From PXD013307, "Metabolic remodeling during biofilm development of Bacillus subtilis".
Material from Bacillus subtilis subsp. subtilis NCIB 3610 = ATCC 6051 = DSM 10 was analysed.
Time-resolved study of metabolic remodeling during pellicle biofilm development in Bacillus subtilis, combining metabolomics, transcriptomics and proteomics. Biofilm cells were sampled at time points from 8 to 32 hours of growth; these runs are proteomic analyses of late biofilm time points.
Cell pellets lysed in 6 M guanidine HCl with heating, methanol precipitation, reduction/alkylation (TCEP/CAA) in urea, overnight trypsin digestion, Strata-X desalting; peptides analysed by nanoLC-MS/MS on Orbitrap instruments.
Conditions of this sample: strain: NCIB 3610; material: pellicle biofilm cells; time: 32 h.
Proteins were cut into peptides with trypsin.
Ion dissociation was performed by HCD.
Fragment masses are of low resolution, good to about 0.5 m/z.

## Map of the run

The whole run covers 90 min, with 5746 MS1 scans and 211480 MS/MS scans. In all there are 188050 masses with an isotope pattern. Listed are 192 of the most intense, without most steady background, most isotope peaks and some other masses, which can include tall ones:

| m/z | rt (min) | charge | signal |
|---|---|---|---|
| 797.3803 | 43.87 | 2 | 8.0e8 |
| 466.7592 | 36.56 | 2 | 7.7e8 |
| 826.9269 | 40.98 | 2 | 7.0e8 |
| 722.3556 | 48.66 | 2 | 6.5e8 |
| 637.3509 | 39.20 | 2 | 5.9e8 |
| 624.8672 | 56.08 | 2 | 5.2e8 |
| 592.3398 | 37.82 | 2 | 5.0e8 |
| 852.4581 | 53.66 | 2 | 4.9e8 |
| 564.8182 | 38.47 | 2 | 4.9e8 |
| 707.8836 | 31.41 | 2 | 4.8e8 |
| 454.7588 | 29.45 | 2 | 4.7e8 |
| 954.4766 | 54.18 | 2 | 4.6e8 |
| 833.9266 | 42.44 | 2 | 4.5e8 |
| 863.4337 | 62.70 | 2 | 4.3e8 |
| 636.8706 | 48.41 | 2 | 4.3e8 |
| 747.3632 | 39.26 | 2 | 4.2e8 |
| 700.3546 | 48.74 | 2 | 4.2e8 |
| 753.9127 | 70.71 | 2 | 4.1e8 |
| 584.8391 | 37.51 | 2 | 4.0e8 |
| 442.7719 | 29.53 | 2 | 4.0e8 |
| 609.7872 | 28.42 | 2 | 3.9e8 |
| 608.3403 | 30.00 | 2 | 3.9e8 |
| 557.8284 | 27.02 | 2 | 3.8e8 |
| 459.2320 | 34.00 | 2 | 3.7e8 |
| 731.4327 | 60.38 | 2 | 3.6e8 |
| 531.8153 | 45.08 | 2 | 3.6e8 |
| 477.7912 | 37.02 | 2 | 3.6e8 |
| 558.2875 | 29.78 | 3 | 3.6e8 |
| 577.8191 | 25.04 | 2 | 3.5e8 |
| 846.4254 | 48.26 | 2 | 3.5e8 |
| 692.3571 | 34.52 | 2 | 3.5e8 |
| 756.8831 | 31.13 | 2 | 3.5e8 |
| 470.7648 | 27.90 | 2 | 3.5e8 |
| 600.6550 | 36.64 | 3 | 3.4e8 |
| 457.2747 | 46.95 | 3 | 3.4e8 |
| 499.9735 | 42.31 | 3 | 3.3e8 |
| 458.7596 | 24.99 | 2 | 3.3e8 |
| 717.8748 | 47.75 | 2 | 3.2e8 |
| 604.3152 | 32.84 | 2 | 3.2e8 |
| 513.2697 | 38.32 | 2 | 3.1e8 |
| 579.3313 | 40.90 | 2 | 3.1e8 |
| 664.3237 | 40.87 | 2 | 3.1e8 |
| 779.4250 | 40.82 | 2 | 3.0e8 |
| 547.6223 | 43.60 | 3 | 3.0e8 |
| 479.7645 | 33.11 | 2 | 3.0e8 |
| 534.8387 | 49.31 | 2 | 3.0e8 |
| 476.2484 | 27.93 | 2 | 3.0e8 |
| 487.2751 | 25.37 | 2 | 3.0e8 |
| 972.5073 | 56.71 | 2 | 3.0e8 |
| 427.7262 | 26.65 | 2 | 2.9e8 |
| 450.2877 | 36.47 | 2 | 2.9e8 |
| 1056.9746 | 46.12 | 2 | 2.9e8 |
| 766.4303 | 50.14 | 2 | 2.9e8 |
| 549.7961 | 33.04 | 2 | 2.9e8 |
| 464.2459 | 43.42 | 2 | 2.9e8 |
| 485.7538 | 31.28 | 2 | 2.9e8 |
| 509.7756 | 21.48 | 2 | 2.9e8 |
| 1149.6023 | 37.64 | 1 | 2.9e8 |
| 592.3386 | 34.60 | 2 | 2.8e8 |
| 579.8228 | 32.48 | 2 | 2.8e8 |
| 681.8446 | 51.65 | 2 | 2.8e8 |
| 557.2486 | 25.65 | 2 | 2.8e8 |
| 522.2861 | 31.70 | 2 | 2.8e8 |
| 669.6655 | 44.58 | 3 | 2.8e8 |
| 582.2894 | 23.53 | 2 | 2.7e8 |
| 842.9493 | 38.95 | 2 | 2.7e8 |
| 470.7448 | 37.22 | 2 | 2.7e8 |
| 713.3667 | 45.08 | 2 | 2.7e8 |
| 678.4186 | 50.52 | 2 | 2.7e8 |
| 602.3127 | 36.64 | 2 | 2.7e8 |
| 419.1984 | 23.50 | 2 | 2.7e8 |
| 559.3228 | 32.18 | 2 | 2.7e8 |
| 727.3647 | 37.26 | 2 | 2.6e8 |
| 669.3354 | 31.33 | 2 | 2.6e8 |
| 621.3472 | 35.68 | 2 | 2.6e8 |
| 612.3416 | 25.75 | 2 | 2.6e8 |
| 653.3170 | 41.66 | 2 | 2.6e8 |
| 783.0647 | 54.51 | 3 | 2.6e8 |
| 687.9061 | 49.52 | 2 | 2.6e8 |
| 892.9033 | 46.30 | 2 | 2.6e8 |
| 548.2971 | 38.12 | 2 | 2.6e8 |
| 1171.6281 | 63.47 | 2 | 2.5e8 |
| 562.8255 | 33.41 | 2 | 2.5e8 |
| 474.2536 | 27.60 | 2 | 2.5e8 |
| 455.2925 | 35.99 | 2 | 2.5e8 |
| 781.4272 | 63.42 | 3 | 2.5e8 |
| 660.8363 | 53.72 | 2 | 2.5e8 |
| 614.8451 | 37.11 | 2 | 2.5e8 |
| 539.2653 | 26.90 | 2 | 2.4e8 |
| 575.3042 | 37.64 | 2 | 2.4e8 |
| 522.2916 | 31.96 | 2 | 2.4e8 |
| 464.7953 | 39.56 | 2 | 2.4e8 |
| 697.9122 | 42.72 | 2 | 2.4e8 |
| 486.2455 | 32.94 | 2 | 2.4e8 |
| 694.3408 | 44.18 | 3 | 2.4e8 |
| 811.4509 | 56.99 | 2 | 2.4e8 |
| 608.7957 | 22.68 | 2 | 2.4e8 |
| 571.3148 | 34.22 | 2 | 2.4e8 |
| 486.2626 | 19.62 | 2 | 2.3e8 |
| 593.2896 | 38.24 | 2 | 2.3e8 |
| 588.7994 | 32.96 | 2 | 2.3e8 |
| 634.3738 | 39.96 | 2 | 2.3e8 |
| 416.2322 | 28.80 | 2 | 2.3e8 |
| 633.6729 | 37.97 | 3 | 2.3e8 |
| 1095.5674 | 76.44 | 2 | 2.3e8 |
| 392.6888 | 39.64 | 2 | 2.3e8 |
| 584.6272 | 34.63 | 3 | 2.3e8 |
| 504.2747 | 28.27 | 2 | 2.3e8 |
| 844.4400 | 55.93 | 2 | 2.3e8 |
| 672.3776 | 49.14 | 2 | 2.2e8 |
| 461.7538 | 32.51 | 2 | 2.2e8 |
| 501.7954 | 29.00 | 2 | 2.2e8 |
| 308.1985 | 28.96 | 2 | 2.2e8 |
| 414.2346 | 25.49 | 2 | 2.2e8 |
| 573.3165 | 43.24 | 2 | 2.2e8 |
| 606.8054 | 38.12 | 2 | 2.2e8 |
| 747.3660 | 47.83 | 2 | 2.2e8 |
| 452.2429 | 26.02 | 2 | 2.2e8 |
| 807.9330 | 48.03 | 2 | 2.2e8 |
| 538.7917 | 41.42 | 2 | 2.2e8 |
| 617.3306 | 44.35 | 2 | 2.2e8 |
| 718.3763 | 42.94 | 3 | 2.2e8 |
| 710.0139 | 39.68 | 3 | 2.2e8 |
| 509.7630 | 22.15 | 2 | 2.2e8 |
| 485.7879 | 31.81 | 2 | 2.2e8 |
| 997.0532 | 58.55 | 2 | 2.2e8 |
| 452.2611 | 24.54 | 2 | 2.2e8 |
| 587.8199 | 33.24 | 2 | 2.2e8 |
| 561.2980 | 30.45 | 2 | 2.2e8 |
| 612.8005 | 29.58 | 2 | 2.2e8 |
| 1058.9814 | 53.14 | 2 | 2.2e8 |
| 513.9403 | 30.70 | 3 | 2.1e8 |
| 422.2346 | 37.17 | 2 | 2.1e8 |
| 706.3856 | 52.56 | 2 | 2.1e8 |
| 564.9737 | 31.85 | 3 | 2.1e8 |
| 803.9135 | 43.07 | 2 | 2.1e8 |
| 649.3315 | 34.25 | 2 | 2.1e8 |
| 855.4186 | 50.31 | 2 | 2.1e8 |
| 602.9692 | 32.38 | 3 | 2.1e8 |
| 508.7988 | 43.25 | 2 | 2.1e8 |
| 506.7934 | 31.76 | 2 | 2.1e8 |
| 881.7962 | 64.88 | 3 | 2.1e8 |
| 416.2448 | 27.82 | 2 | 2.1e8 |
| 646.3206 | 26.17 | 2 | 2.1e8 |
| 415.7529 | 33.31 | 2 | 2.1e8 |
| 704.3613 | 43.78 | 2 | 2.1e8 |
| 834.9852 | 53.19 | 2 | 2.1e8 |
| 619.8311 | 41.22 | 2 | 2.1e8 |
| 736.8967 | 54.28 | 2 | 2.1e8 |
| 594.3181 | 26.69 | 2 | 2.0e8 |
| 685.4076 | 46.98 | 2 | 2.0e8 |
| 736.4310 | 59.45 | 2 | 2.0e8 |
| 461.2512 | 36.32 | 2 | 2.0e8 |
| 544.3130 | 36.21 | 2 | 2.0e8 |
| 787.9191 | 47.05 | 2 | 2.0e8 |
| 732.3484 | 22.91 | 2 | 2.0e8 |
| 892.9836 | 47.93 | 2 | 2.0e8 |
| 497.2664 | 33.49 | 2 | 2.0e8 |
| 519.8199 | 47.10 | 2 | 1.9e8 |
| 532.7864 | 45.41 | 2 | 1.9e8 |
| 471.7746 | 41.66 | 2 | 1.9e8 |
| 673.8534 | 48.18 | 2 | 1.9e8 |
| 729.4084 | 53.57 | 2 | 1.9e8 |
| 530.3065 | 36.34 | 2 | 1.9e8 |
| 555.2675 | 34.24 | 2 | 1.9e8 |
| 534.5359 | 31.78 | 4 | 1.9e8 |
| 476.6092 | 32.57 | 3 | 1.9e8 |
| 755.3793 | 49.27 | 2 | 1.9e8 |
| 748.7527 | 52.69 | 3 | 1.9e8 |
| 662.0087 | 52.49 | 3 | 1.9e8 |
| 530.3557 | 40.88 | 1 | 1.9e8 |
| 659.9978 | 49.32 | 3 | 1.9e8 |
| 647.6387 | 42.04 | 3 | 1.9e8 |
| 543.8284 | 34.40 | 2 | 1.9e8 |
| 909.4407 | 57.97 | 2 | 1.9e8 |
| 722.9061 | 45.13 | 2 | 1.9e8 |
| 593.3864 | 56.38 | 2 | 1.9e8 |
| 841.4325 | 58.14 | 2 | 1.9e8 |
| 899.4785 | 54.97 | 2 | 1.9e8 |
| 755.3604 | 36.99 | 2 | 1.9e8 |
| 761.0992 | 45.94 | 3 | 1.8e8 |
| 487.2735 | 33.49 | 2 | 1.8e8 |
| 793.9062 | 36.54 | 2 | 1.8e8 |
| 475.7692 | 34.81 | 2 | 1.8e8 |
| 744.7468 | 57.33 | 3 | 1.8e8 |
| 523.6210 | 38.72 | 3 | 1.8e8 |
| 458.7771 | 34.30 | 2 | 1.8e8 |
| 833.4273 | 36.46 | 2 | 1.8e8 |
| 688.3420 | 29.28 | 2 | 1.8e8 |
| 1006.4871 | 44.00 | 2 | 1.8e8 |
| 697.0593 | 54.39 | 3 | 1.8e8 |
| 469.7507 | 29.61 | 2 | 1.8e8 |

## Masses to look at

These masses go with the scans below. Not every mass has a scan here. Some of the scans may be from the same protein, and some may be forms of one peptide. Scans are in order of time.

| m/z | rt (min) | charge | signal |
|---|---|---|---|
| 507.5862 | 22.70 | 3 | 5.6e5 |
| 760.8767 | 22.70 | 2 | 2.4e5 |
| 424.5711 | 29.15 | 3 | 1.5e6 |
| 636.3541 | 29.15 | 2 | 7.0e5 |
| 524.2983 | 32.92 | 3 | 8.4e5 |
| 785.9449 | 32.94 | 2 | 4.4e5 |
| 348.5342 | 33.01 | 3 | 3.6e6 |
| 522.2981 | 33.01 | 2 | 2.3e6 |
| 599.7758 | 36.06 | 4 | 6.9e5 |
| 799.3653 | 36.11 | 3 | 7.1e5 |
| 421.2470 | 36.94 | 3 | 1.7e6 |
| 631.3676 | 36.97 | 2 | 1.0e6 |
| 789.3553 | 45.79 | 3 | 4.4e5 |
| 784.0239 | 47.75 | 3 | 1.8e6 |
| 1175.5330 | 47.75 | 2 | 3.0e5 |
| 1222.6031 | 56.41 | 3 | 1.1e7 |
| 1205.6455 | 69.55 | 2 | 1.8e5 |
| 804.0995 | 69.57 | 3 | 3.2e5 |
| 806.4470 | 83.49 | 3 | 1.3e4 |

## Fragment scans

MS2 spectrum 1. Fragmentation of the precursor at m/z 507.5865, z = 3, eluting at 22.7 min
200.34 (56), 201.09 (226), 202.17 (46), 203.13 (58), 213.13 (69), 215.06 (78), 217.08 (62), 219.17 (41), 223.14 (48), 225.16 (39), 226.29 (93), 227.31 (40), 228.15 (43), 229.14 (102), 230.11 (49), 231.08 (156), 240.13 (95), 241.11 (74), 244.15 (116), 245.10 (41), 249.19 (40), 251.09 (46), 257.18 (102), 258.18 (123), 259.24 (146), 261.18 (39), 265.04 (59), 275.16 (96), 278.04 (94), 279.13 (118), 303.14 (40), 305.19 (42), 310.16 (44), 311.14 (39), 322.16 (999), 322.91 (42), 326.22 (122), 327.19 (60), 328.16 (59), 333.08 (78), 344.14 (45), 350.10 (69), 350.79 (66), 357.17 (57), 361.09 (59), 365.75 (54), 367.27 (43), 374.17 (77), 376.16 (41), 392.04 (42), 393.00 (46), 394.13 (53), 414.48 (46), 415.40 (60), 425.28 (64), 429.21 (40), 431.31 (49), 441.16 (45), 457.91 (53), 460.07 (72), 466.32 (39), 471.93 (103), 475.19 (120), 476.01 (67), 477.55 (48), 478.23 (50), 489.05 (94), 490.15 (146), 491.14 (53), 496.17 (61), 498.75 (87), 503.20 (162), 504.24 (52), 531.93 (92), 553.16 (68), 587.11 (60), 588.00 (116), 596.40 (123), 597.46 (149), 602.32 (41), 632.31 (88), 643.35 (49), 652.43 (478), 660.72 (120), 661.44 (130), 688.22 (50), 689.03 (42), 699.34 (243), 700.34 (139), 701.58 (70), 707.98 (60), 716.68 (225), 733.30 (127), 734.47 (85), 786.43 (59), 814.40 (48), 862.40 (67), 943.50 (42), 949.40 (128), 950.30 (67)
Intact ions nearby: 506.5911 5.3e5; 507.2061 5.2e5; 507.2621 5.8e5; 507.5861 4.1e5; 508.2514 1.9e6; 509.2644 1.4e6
Interpretation: AEEELSETESIRK
ID confidence: 0.99
Could also be: n/a
Protein: Putative endonuclease MutS2 (mutSB, P94545)
Ion assignments: 303.14 y2 +RK | 503.20 y4 +SI | 632.31 y5 +E | 733.30 y6 +T | 862.40 y7 +E | 949.40 y8 +S | 475.19 y8++ | 531.93 y9++ +L | 596.40 y10++ +E | 660.72 y11++ +E | 201.09 b2 +AE | 504.24 y4 isotope | 950.30 y8 isotope

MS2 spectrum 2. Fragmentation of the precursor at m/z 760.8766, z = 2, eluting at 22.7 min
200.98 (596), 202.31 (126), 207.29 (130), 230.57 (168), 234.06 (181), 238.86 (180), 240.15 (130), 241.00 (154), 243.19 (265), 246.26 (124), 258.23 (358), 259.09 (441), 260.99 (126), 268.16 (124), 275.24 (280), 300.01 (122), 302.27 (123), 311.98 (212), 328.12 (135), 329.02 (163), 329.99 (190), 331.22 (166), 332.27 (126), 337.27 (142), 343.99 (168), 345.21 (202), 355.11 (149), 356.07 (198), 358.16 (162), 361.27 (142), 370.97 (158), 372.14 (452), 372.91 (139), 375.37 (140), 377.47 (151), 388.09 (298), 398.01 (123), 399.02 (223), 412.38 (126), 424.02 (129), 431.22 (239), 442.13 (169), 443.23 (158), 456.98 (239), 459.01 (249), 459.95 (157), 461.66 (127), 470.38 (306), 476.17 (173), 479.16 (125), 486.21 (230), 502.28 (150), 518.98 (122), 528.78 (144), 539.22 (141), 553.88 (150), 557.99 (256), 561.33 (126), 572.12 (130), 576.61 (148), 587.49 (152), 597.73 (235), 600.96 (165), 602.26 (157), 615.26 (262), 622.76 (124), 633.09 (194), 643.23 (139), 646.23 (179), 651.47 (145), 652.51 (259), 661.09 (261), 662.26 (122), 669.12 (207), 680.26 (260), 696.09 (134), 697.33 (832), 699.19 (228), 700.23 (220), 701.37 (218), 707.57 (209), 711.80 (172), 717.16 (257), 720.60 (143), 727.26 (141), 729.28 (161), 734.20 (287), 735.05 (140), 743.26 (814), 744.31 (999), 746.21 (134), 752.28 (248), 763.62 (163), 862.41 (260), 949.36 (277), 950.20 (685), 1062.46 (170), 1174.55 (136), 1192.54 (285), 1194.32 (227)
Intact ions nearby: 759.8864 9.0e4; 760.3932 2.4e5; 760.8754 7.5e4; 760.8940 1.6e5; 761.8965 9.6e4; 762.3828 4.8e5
The same neutral mass as scan 1, in a different charge state and at about the same time. Recurring here: that scan's b2, y7 and y8.
Interpretation: AEEELSETESIRK
ID confidence: 0.90
Could also be: n/a
Protein: Putative endonuclease MutS2 (mutSB, P94545)
Ion assignments: 862.41 y7 | 949.36 y8 +S | 1062.46 y9 +L | 200.98 b2 +AE | 329.99 b3 +E | 459.01 b4 +E | 572.12 b5 +L | 311.98 b3-H2O

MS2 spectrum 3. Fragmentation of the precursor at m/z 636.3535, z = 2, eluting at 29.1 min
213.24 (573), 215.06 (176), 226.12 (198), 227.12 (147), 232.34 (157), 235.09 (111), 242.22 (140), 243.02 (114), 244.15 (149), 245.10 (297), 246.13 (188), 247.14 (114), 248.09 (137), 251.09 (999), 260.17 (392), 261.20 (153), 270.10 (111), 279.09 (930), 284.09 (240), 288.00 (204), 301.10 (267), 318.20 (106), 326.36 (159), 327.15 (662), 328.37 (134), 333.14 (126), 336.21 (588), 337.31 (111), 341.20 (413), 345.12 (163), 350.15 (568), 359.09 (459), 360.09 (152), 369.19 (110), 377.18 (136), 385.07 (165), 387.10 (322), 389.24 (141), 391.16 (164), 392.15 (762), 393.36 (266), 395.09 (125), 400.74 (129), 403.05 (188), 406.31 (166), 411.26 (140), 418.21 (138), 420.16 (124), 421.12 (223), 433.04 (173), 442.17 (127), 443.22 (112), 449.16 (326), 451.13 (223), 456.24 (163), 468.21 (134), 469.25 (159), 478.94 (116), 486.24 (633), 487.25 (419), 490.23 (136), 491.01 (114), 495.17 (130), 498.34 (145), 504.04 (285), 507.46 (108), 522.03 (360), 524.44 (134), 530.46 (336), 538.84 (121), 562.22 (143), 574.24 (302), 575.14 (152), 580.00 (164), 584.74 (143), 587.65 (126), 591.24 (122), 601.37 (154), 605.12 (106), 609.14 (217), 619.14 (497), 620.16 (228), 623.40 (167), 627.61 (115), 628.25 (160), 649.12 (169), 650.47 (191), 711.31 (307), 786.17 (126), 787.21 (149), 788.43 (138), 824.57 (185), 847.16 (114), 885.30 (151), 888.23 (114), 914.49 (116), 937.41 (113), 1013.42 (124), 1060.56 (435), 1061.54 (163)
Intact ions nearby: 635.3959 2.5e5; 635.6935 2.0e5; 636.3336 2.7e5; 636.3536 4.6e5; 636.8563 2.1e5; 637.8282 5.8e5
Interpretation: VLATTHYPELK
ID confidence: 0.98
Could also be: n/a
Protein: Putative endonuclease MutS2 (mutSB, P94545)
Ion assignments: 260.17 y2 +LK | 389.24 y3 +E | 530.46 y9++ | 213.24 b2 +VL | 284.09 b3 +A | 623.40 b6 +TTH | 468.21 b5-H2O or y4-H2O | 486.24 y4 or b5

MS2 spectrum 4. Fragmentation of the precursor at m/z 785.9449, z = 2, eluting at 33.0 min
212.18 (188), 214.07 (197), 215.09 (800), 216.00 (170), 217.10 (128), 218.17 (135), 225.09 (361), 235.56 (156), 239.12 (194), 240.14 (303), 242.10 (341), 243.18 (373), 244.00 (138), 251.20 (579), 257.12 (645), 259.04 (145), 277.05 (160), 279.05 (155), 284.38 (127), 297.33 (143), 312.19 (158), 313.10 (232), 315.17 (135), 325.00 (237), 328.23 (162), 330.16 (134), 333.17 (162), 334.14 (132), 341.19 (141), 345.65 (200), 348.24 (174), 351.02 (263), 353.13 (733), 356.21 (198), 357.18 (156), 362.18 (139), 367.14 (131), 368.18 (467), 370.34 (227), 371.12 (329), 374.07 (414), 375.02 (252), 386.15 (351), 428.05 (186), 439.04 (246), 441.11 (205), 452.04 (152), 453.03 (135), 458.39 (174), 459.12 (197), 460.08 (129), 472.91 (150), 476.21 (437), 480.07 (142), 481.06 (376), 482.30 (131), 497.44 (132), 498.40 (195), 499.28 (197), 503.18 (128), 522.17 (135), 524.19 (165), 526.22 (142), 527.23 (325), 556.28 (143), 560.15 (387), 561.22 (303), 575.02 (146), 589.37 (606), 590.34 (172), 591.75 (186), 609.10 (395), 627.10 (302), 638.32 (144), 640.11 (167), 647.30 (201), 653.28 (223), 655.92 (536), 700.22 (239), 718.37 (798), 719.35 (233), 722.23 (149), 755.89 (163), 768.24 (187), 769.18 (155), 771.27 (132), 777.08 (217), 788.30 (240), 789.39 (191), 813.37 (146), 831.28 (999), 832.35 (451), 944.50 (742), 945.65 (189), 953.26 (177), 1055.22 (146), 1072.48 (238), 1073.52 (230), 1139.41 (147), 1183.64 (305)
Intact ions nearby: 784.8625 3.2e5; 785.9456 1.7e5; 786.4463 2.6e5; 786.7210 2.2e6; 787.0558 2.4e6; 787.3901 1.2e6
Interpretation: ELQQQIIELNSKK
ID confidence: 0.99
Could also be: n/a
Protein: Putative endonuclease MutS2 (mutSB, P94545)
Ion assignments: 362.18 y3 +SKK | 476.21 y4 +N | 589.37 y5 +L | 718.37 y6 +E | 831.28 y7 +I | 944.50 y8 +I | 472.91 y8++ | 1072.48 y9 +Q | 243.18 b2 +EL | 371.12 b3 +Q | 499.28 b4 +Q | 627.10 b5 +Q | 257.12 y2-H2O | 225.09 b2-H2O | 353.13 b3-H2O | 215.09 a2 | 777.08 parent-H2O++ | 590.34 y5 isotope | 719.35 y6 isotope | 832.35 y7 isotope | 945.65 y8 isotope

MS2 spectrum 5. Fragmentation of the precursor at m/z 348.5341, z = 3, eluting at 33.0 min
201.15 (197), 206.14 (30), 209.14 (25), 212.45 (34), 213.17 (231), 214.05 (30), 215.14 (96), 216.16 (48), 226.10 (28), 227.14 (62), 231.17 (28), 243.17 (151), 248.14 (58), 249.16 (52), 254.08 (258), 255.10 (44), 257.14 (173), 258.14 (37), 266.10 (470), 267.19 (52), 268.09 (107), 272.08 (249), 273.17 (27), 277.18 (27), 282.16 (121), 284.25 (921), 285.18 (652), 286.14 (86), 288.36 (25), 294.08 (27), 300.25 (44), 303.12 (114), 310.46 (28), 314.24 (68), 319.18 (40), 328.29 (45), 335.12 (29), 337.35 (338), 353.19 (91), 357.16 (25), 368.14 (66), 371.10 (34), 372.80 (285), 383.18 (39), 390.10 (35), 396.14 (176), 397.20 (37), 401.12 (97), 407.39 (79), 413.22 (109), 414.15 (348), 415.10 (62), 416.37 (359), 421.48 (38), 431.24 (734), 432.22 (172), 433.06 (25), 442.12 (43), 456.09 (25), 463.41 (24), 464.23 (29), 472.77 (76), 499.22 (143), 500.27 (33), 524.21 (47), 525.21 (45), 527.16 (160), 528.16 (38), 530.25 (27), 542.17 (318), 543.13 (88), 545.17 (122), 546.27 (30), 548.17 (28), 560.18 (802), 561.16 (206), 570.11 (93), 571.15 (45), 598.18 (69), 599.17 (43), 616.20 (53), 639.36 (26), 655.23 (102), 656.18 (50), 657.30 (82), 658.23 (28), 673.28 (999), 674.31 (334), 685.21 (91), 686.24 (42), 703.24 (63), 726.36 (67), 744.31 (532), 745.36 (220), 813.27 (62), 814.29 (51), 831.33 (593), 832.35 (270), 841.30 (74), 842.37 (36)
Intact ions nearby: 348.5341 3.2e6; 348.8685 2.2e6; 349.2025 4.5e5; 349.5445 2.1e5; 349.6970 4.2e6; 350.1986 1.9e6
Interpretation: VLSALEFHK
ID confidence: 0.99
Could also be: n/a
Protein: Putative endonuclease MutS2 (mutSB, P94545)
Ion assignments: 284.25 y2 +HK | 431.24 y3 +F | 560.18 y4 +E | 673.28 y5 +L | 337.35 y5++ | 744.31 y6 +A | 372.80 y6++ | 831.33 y7 +S | 416.37 y7++ | 213.17 b2 +VL | 371.10 b4 +SA | 266.10 y2-H2O | 413.22 y3-H2O | 414.15 y3-NH3 | 655.23 y5-H2O | 282.16 b3-H2O | 415.10 y3-NH3 isotope | 432.22 y3 isotope | 561.16 y4 isotope | 656.18 y5-H2O isotope | 674.31 y5 isotope | 745.36 y6 isotope | 832.35 y7 isotope

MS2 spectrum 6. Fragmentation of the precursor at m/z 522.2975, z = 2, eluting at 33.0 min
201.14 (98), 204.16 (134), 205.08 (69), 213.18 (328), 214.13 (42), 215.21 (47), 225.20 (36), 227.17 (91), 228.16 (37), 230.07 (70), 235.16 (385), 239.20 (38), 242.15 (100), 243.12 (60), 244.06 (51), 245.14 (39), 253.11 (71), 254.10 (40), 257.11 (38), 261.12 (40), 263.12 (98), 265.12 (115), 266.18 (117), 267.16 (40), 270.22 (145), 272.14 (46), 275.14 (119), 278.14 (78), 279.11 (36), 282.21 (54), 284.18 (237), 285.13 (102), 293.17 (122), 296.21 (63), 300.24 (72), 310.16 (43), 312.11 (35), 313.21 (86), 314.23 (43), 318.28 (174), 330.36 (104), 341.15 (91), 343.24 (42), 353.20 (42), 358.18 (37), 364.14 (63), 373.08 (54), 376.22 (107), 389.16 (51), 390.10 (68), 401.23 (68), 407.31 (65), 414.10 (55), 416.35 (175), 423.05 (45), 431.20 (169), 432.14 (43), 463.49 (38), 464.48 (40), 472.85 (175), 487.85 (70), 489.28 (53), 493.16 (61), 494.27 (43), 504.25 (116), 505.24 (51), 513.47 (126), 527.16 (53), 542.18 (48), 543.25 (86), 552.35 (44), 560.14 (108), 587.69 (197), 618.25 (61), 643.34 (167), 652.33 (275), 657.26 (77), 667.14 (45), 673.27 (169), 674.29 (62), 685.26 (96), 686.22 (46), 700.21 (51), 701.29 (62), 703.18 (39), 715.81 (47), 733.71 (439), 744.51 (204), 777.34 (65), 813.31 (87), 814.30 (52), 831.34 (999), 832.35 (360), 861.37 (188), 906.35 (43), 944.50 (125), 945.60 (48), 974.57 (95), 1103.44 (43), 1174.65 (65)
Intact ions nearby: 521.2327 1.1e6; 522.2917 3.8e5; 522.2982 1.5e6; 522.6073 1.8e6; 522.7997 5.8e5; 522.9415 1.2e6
Same neutral mass as scan 5, in a different charge state and at about the same time. Recurring here: that scan's b2, y2, y3, y4, y5, y6, y7 and y7++.
Interpretation: VLSALEFHK
ID confidence: 0.99
Could also be: n/a
Protein: Putative endonuclease MutS2 (mutSB, P94545)
Ion assignments: 284.18 y2 +HK | 431.20 y3 +F | 560.14 y4 +E | 673.27 y5 +L | 744.51 y6 +A | 831.34 y7 +S | 416.35 y7++ | 944.50 y8 +L | 472.85 y8++ | 213.18 b2 +VL | 300.24 b3 +S | 266.18 y2-H2O | 542.18 y4-H2O | 543.25 y4-NH3 | 282.21 b3-H2O | 353.20 b4-H2O | 272.14 a3 | 343.24 a4 | 513.47 parent-H2O++ | 432.14 y3 isotope | 674.29 y5 isotope | 832.35 y7 isotope | 945.60 y8 isotope

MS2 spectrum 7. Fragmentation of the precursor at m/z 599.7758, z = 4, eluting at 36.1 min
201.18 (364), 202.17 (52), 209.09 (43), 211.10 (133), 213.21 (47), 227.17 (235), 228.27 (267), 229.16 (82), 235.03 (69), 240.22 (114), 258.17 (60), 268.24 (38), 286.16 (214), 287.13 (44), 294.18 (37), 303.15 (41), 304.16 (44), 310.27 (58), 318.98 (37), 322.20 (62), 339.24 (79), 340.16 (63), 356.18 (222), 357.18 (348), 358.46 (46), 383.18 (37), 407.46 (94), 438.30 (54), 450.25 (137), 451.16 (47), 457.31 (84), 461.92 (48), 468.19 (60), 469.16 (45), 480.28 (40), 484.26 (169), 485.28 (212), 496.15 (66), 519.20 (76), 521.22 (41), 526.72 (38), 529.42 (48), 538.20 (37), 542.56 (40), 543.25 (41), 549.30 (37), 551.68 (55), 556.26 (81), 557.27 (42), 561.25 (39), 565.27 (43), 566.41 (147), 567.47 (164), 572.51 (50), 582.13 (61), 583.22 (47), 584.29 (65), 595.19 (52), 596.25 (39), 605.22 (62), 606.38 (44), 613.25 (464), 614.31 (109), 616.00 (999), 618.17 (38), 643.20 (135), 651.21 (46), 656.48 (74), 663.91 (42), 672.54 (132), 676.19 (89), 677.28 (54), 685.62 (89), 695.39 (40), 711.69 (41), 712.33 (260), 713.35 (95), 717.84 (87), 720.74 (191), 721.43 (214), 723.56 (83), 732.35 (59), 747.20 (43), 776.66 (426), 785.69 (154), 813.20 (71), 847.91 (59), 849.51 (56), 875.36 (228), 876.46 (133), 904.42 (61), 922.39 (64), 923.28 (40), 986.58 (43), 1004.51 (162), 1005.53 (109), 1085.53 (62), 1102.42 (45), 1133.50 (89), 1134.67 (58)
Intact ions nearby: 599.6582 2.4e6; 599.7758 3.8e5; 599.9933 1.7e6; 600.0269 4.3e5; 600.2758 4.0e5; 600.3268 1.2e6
Interpretation: DINSC[+57.0215]IDDHGEVLDHASETLR
ID confidence: 0.90
Could also be: n/a
Protein: Putative endonuclease MutS2 (mutSB, P94545)
Ion assignments: 605.22 y5 | 676.19 y6 +A | 407.46 y7++ +H | 732.35 y13++ | 685.62 y18+++ | 1004.51 b18++ | 211.10 b2-H2O | 201.18 a2 | 723.56 y19+++ or y13-H2O++

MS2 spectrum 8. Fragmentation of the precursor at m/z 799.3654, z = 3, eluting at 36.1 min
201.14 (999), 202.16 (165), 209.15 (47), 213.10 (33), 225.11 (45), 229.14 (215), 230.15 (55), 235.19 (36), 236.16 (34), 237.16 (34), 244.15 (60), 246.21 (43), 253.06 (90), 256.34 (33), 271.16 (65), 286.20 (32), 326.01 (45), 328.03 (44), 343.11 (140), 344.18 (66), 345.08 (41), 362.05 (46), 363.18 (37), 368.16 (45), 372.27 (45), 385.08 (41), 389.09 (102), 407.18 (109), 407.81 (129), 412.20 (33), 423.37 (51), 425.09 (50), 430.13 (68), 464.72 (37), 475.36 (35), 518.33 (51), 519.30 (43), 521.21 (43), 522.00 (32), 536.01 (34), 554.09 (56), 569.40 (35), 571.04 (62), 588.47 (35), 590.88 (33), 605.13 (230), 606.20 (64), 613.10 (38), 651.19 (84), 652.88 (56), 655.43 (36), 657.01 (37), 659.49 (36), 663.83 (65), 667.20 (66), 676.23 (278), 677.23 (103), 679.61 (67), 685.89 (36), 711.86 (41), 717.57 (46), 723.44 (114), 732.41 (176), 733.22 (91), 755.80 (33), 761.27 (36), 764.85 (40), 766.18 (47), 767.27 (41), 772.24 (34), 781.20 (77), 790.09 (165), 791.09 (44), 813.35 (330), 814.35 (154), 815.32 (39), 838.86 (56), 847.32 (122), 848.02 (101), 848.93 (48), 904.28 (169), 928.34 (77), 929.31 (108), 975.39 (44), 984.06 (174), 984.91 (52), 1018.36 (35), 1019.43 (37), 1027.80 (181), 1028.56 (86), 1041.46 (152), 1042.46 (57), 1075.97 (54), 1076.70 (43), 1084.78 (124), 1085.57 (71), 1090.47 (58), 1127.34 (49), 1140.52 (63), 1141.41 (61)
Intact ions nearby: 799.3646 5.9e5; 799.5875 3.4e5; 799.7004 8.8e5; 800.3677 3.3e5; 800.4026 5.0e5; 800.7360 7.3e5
Same neutral mass as scan 7, at another charge and at about the same time. Shared peaks include that scan's y5, y6, y7++ and y13++.
Interpretation: DINSC[+57.0215]IDDHGEVLDHASETLR
ID confidence: 0.99
Could also be: n/a
Protein: Putative endonuclease MutS2 (mutSB, P94545)
Ion assignments: 389.09 y3 +TLR | 518.33 y4 +E | 605.13 y5 +S | 676.23 y6 +A | 813.35 y7 +H | 407.18 y7++ | 928.34 y8 +D | 1041.46 y9 +L | 1140.52 y10 +V | 732.41 y13++ +HGE | 790.09 y14++ +D | 847.32 y15++ +D | 904.28 y16++ +I | 984.06 y17++ +C[+57.0215] | 1027.80 y18++ +S | 1084.78 y19++ +N | 229.14 b2 +DI | 343.11 b3 +N | 430.13 b4 +S | 1127.34 b10 | 201.14 a2 | 723.44 y19+++ or y13-H2O++ | 606.20 y5 isotope | 677.23 y6 isotope | 814.35 y7 isotope | 1042.46 y9 isotope

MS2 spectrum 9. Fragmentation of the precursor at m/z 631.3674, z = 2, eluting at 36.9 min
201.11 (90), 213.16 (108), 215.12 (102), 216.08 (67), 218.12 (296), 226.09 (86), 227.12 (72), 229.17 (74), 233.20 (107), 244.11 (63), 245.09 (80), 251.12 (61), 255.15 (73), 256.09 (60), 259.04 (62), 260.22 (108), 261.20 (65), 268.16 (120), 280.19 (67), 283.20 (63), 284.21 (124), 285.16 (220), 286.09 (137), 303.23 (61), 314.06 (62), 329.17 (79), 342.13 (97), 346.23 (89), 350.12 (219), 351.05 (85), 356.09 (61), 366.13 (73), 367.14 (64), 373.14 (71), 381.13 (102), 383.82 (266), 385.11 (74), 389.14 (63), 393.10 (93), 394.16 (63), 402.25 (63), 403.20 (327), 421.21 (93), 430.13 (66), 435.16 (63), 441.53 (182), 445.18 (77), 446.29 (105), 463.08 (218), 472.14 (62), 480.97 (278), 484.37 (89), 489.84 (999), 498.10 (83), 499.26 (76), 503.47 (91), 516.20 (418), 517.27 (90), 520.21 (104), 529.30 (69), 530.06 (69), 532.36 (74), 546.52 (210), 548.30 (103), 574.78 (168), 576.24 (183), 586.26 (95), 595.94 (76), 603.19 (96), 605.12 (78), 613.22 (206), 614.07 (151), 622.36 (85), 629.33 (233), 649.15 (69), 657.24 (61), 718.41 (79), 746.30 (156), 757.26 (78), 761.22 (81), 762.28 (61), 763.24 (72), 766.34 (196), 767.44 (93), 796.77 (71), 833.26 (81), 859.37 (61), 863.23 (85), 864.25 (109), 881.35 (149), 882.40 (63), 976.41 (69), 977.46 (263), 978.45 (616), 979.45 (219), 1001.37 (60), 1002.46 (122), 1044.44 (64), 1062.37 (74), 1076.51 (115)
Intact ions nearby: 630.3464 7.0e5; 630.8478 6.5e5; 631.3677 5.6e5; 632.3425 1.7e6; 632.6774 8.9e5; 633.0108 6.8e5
Interpretation: LGLPDHIIGQAK
ID confidence: 0.99
Could also be: n/a
Protein: Putative endonuclease MutS2 (mutSB, P94545)
Ion assignments: 218.12 y2 +AK | 346.23 y3 +Q | 403.20 y4 +G | 516.20 y5 +I | 629.33 y6 +I | 766.34 y7 +H | 383.82 y7++ | 881.35 y8 +D | 978.45 y9 +P | 489.84 y9++ | 574.78 y11++ +GL | 284.21 b3 +LGL | 381.13 b4 +P | 746.30 b7 +DHI | 859.37 b8 +I | 1044.44 b10 +GQ | 329.17 y3-NH3 | 385.11 y4-H2O | 622.36 parent-H2O++ | 517.27 y5 isotope | 767.44 y7 isotope | 882.40 y8 isotope | 979.45 y9 isotope

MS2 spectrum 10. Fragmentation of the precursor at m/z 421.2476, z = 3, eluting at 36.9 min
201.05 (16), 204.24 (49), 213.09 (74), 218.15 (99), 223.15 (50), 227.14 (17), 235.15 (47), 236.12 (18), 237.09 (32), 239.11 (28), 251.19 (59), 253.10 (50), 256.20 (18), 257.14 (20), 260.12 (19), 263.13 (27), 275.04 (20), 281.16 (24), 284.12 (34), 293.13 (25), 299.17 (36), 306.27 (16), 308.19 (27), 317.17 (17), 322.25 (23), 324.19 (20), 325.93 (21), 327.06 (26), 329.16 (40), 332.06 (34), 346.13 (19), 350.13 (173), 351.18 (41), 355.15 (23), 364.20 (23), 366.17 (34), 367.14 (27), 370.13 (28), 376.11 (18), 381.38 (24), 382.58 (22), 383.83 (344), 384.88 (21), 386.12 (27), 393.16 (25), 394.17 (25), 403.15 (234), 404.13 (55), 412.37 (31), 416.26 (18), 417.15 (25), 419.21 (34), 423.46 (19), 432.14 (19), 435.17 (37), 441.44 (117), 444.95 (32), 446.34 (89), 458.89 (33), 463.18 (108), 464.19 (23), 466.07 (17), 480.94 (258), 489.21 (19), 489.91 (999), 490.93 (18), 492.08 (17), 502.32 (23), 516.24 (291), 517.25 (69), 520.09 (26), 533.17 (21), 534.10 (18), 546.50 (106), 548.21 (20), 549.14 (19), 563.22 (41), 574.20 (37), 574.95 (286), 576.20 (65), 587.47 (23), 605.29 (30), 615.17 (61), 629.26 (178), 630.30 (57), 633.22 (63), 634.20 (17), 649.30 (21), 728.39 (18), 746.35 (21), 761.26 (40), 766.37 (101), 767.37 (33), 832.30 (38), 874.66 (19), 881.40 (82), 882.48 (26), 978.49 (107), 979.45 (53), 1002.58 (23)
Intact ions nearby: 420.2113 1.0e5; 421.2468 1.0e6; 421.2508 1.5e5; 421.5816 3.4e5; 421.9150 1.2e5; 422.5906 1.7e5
The same neutral mass as scan 9, in a different charge state and at about the same time. Shared peaks include that scan's y5, y6, y7, y7++, y8, y9, y9++ and y11++.
Interpretation: LGLPDHIIGQAK
ID confidence: 0.99
Could also be: n/a
Protein: Putative endonuclease MutS2 (mutSB, P94545)
Ion assignments: 218.15 y2 +AK | 403.15 y4 +GQ | 516.24 y5 +I | 629.26 y6 +I | 766.37 y7 +H | 383.83 y7++ | 881.40 y8 +D | 441.44 y8++ | 978.49 y9 +P | 489.91 y9++ | 546.50 y10++ +L | 574.95 y11++ +G | 284.12 b3 +LGL | 633.22 b6 +PDH | 746.35 b7 +I | 386.12 y4-NH3 | 480.94 y9-H2O++ | 404.13 y4 isotope | 517.25 y5 isotope | 630.30 y6 isotope | 634.20 b6 isotope | 767.37 y7 isotope | 882.48 y8 isotope | 979.45 y9 isotope

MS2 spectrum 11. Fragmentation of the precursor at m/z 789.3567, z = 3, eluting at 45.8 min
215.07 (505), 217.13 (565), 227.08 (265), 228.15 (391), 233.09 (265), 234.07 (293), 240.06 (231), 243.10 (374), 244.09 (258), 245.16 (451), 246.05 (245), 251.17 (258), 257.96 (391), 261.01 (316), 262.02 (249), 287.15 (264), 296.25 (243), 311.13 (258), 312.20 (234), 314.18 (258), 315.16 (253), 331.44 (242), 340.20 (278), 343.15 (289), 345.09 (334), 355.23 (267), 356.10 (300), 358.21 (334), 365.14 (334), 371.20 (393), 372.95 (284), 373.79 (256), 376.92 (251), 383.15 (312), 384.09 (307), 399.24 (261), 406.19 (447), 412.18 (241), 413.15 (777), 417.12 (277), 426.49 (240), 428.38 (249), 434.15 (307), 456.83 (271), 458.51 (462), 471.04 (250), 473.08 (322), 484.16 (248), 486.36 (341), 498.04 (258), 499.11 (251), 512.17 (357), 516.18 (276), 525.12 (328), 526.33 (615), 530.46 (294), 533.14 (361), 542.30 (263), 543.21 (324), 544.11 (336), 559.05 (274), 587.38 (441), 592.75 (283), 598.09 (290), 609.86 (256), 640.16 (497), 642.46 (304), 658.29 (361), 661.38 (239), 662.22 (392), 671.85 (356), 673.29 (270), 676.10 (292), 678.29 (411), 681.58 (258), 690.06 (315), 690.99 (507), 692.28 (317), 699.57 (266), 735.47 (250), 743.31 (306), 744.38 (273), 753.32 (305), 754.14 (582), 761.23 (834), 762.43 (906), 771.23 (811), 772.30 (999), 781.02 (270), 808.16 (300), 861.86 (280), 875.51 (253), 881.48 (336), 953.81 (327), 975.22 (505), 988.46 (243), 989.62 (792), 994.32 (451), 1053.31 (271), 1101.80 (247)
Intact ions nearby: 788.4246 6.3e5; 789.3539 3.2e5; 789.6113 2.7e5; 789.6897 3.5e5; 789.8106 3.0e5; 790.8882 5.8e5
Interpretation: SEM[+15.9949]TAEHNEVDTMIASLEQSK
ID confidence: 0.60
Could also be: SEMTAEHNEVDTM[+15.9949]IASLEQSK (0.30)
Protein: Putative endonuclease MutS2 (mutSB, P94545)
Ion assignments for the leading candidate: 234.07 y2 +SK | 762.43 y7 | 875.51 y8 +I | 661.38 y12++ | 217.13 b2 +SE | 673.29 y6-H2O | 988.46 y9-H2O

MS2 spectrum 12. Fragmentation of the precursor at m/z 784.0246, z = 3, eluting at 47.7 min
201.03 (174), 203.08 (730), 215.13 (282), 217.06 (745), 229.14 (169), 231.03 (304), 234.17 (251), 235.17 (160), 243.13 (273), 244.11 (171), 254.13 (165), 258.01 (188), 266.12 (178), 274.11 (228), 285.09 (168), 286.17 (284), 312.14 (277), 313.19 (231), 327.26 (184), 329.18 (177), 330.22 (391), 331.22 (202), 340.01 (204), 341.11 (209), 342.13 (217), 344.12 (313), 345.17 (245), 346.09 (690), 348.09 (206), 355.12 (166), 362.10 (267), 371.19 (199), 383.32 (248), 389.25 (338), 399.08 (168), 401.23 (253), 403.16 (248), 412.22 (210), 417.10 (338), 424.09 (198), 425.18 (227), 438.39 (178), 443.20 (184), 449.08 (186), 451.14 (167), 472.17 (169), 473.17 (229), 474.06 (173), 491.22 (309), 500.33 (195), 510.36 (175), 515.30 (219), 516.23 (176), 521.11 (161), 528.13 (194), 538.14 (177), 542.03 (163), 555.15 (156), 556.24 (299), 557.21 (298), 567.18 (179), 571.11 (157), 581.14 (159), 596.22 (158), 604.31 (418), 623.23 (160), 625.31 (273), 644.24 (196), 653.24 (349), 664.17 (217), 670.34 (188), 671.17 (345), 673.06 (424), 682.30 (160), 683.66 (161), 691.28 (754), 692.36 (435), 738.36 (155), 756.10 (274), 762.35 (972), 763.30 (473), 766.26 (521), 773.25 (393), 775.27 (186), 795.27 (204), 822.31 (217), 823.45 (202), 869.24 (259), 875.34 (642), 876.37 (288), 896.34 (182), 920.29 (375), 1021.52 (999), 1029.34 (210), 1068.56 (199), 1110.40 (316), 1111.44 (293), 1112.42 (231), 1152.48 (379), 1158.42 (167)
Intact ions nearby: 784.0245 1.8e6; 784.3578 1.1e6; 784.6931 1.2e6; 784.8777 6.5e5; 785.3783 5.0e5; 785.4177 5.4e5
Interpretation: SEMTAEHNEVDTMIASLEQSK
ID confidence: 0.99
Could also be: n/a
Protein: Putative endonuclease MutS2 (mutSB, P94545)
Ion assignments: 234.17 y2 +SK | 362.10 y3 +Q | 491.22 y4 +E | 604.31 y5 +L | 691.28 y6 +S | 762.35 y7 +A | 875.34 y8 +I | 438.39 y8++ | 217.06 b2 +SE | 348.09 b3 +M | 449.08 b4 +T | 1029.34 b9 | 515.30 b9++ | 673.06 b12++ +VDT | 738.36 b13++ +M | 473.17 y4-H2O | 692.36 y6 isotope | 763.30 y7 isotope | 876.37 y8 isotope

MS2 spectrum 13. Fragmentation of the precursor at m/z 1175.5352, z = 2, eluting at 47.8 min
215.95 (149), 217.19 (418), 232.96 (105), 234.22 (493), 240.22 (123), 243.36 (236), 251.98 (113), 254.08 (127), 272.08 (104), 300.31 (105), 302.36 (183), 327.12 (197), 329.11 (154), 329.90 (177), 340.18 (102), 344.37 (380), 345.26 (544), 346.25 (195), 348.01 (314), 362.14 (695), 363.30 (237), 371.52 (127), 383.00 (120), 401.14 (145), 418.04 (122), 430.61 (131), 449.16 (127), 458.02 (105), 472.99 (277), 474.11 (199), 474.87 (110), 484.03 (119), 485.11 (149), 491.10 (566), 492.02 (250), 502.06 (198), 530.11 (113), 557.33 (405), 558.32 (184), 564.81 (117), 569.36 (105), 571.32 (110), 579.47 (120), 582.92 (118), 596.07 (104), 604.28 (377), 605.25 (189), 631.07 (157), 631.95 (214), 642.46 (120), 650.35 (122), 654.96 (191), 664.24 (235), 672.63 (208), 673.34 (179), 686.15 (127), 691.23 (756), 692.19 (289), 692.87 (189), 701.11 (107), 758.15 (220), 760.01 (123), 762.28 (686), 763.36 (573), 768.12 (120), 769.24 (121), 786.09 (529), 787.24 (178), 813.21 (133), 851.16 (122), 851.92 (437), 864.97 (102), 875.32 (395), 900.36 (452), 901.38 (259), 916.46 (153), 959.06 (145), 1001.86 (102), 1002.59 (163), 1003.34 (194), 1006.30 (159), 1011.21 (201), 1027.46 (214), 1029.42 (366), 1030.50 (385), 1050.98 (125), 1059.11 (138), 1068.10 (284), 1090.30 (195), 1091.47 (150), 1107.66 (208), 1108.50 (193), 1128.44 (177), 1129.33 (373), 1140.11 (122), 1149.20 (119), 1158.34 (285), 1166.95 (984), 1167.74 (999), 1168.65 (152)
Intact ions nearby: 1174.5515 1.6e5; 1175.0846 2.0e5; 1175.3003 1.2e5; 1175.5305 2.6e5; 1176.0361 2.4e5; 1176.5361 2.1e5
The same neutral mass as scan 12, at another charge and at about the same time. Recurring here: that scan's b9, y2, y3, y4, y5, y6, y7 and y8.
Interpretation: SEMTAEHNEVDTMIASLEQSK
ID confidence: 0.99
Could also be: n/a
Protein: Putative endonuclease MutS2 (mutSB, P94545)
Ion assignments: 234.22 y2 +SK | 362.14 y3 +Q | 491.10 y4 +E | 604.28 y5 +L | 691.23 y6 +S | 762.28 y7 +A | 875.32 y8 +I | 1006.30 y9 +M | 1107.66 y10 +T | 217.19 b2 +SE | 348.01 b3 +M | 449.16 b4 +T | 786.09 b7 +AEH | 900.36 b8 +N | 1029.42 b9 +E | 1128.44 b10 +V | 329.90 b3-H2O | 502.06 b5-H2O | 631.07 b6-H2O | 768.12 b7-H2O | 1011.21 b9-H2O | 758.15 a7 | 363.30 y3 isotope | 492.02 y4 isotope | 605.25 y5 isotope | 692.19 y6 isotope | 787.24 b7 isotope | 901.38 b8 isotope

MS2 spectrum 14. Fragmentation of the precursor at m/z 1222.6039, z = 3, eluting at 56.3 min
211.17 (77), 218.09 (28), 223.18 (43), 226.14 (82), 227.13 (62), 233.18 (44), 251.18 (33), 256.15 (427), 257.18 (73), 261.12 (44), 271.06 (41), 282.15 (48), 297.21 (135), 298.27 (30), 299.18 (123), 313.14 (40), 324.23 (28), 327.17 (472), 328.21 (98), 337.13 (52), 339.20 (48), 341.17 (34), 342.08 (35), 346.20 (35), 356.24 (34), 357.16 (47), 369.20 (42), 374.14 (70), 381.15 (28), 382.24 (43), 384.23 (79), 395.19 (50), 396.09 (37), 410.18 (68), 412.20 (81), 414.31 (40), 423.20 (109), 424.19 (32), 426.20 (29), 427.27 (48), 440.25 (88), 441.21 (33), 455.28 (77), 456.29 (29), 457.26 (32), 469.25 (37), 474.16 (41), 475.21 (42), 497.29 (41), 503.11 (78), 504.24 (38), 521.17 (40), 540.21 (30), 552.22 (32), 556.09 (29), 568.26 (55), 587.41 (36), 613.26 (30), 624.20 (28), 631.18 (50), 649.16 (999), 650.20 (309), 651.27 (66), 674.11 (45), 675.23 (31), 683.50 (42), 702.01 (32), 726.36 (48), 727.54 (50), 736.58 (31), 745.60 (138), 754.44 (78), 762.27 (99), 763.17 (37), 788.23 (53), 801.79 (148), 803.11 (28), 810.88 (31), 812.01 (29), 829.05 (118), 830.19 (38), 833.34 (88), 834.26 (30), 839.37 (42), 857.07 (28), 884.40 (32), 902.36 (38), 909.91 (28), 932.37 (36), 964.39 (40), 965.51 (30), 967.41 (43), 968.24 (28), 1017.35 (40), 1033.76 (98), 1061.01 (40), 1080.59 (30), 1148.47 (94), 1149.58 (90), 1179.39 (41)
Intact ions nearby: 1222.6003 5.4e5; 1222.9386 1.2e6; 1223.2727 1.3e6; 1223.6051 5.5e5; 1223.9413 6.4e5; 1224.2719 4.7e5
Interpretation: SSYGGIVHDTSSSGATLFIEPQAIVDMNNSLQQAK
ID confidence: 0.90
Could also be: AALAIGADGVMAEVHPDPSVALSDSAQQMAIPEFEK (0.05)
Protein: Putative endonuclease MutS2 (mutSB, P94545)
Ion assignments for the leading candidate: 1033.76 y9 | 1148.47 y10 +D | 829.05 y15++ | 745.60 b16-H2O++

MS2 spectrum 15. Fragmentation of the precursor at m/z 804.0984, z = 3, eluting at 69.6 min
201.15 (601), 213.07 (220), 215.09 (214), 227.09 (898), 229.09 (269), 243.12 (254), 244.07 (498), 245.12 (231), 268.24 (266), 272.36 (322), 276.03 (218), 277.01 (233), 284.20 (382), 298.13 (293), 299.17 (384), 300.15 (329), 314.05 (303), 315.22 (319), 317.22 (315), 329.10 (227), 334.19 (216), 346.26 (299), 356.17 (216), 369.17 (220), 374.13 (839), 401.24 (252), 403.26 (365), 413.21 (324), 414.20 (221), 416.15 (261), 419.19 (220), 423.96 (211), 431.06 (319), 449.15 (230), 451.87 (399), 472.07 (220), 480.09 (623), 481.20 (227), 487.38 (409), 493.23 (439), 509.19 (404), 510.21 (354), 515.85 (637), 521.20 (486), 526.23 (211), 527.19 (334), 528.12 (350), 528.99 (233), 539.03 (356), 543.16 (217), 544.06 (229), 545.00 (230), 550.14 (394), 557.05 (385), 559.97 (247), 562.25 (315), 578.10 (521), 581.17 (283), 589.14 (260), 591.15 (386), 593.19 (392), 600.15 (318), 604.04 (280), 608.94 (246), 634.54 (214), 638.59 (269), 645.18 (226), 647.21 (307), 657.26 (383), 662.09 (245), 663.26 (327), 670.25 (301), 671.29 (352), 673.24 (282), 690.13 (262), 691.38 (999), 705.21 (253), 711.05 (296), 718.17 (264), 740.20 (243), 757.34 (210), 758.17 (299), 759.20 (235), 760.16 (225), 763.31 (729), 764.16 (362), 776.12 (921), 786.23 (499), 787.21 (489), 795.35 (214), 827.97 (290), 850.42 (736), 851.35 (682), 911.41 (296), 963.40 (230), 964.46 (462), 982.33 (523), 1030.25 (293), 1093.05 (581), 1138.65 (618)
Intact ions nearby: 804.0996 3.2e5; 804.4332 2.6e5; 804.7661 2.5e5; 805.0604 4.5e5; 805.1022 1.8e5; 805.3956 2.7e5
Interpretation: AEIGSVLSPSEFTEISGLLYAVK
ID confidence: 0.99
Could also be: n/a
Protein: Putative endonuclease MutS2 (mutSB, P94545)
Ion assignments: 317.22 y3 +AVK | 480.09 y4 +Y | 593.19 y5 +L | 763.31 y7 +GL | 850.42 y8 +S | 963.40 y9 +I | 671.29 y12++ +FTE | 201.15 b2 +AE | 314.05 b3 +I | 557.05 b6 +GSV | 670.25 b7 +L | 757.34 b8 +S | 229.09 y2-NH3 | 481.20 y4 isotope | 764.16 y7 isotope

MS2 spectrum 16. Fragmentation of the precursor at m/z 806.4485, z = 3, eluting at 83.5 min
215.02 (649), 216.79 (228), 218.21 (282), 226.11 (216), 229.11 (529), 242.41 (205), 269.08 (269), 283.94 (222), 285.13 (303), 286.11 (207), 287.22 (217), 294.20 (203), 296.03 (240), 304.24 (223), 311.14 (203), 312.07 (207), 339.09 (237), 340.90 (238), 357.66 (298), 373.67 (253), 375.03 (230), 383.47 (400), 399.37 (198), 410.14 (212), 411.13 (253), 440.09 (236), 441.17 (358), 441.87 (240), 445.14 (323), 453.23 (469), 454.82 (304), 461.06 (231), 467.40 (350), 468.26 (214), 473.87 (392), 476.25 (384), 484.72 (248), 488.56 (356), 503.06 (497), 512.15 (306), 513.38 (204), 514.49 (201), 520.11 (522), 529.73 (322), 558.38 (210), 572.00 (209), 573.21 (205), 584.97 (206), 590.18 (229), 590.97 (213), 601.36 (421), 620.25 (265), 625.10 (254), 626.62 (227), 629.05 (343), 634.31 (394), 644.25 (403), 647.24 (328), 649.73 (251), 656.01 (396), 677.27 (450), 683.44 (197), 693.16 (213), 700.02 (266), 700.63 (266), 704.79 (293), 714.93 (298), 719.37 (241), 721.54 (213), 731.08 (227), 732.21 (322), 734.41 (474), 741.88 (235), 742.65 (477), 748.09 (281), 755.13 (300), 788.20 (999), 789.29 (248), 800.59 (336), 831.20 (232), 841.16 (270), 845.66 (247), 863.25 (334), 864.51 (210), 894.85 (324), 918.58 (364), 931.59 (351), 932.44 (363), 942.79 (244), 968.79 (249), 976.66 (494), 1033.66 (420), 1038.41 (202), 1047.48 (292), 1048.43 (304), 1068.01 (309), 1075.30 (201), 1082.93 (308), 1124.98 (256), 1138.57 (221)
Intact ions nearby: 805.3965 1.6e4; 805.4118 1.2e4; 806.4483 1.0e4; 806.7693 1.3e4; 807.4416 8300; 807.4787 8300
Interpretation: VEKYLDDAVLAGYARVSIIHGK
ID confidence: 0.25
Could also be: AAREEGILGGISSGAAIYAALQVAK picked at isotope +1 (0.05); none of these (0.70)
Protein: a variant or close relative of Putative endonuclease MutS2 (mutSB, P94545), if the peptide is right
Ion assignments for the leading candidate: 742.65 y14++ | 229.11 b2 +VE | 520.11 b4 +KY | 863.25 b7 +LDD | 1033.66 b9 +AV | 719.37 b13++ | 755.13 b14++ +A | 693.16 y13++ or b19+++ | 800.59 parent-H2O+++

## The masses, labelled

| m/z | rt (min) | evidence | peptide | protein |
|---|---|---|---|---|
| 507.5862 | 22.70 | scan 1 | AEEELSETESIRK | mutSB |
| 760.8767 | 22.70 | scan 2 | AEEELSETESIRK | mutSB |
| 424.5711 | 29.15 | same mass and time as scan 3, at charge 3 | VLATTHYPELK | mutSB |
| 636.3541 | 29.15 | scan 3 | VLATTHYPELK | mutSB |
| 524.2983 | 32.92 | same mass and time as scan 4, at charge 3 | ELQQQIIELNSKK | mutSB |
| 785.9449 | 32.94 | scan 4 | ELQQQIIELNSKK | mutSB |
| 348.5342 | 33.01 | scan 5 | VLSALEFHK | mutSB |
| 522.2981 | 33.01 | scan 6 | VLSALEFHK | mutSB |
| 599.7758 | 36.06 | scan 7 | DINSC[+57.0215]IDDHGEVLDHASETLR | mutSB |
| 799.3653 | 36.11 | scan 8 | DINSC[+57.0215]IDDHGEVLDHASETLR | mutSB |
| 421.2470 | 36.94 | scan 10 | LGLPDHIIGQAK | mutSB |
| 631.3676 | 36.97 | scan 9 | LGLPDHIIGQAK | mutSB |
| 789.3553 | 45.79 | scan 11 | SEM[+15.9949]TAEHNEVDTMIASLEQSK (site uncertain) | mutSB |
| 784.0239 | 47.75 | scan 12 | SEMTAEHNEVDTMIASLEQSK | mutSB |
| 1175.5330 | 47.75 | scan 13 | SEMTAEHNEVDTMIASLEQSK | mutSB |
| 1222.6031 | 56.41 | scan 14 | SSYGGIVHDTSSSGATLFIEPQAIVDMNNSLQQAK | mutSB |
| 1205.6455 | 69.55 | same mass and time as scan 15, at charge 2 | AEIGSVLSPSEFTEISGLLYAVK | mutSB |
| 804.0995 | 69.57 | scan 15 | AEIGSVLSPSEFTEISGLLYAVK | mutSB |
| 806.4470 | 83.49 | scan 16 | VEKYLDDAVLAGYARVSIIHGK (only a guess) | a variant or close relative of mutSB, if the peptide is right |

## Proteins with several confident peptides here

- Scans 1, 2, 3, 4, 5, 6, 7, 8, 9, 10, 11, 12, 13, 14 and 15: 9 peptides of Putative endonuclease MutS2 (mutSB, P94545). These scans cover residues 5-13, 78-100, 135-155, 207-241, 444-454, 498-530, 533-545 and 553-565 of its 785 residues. Scan 16 may belong here too.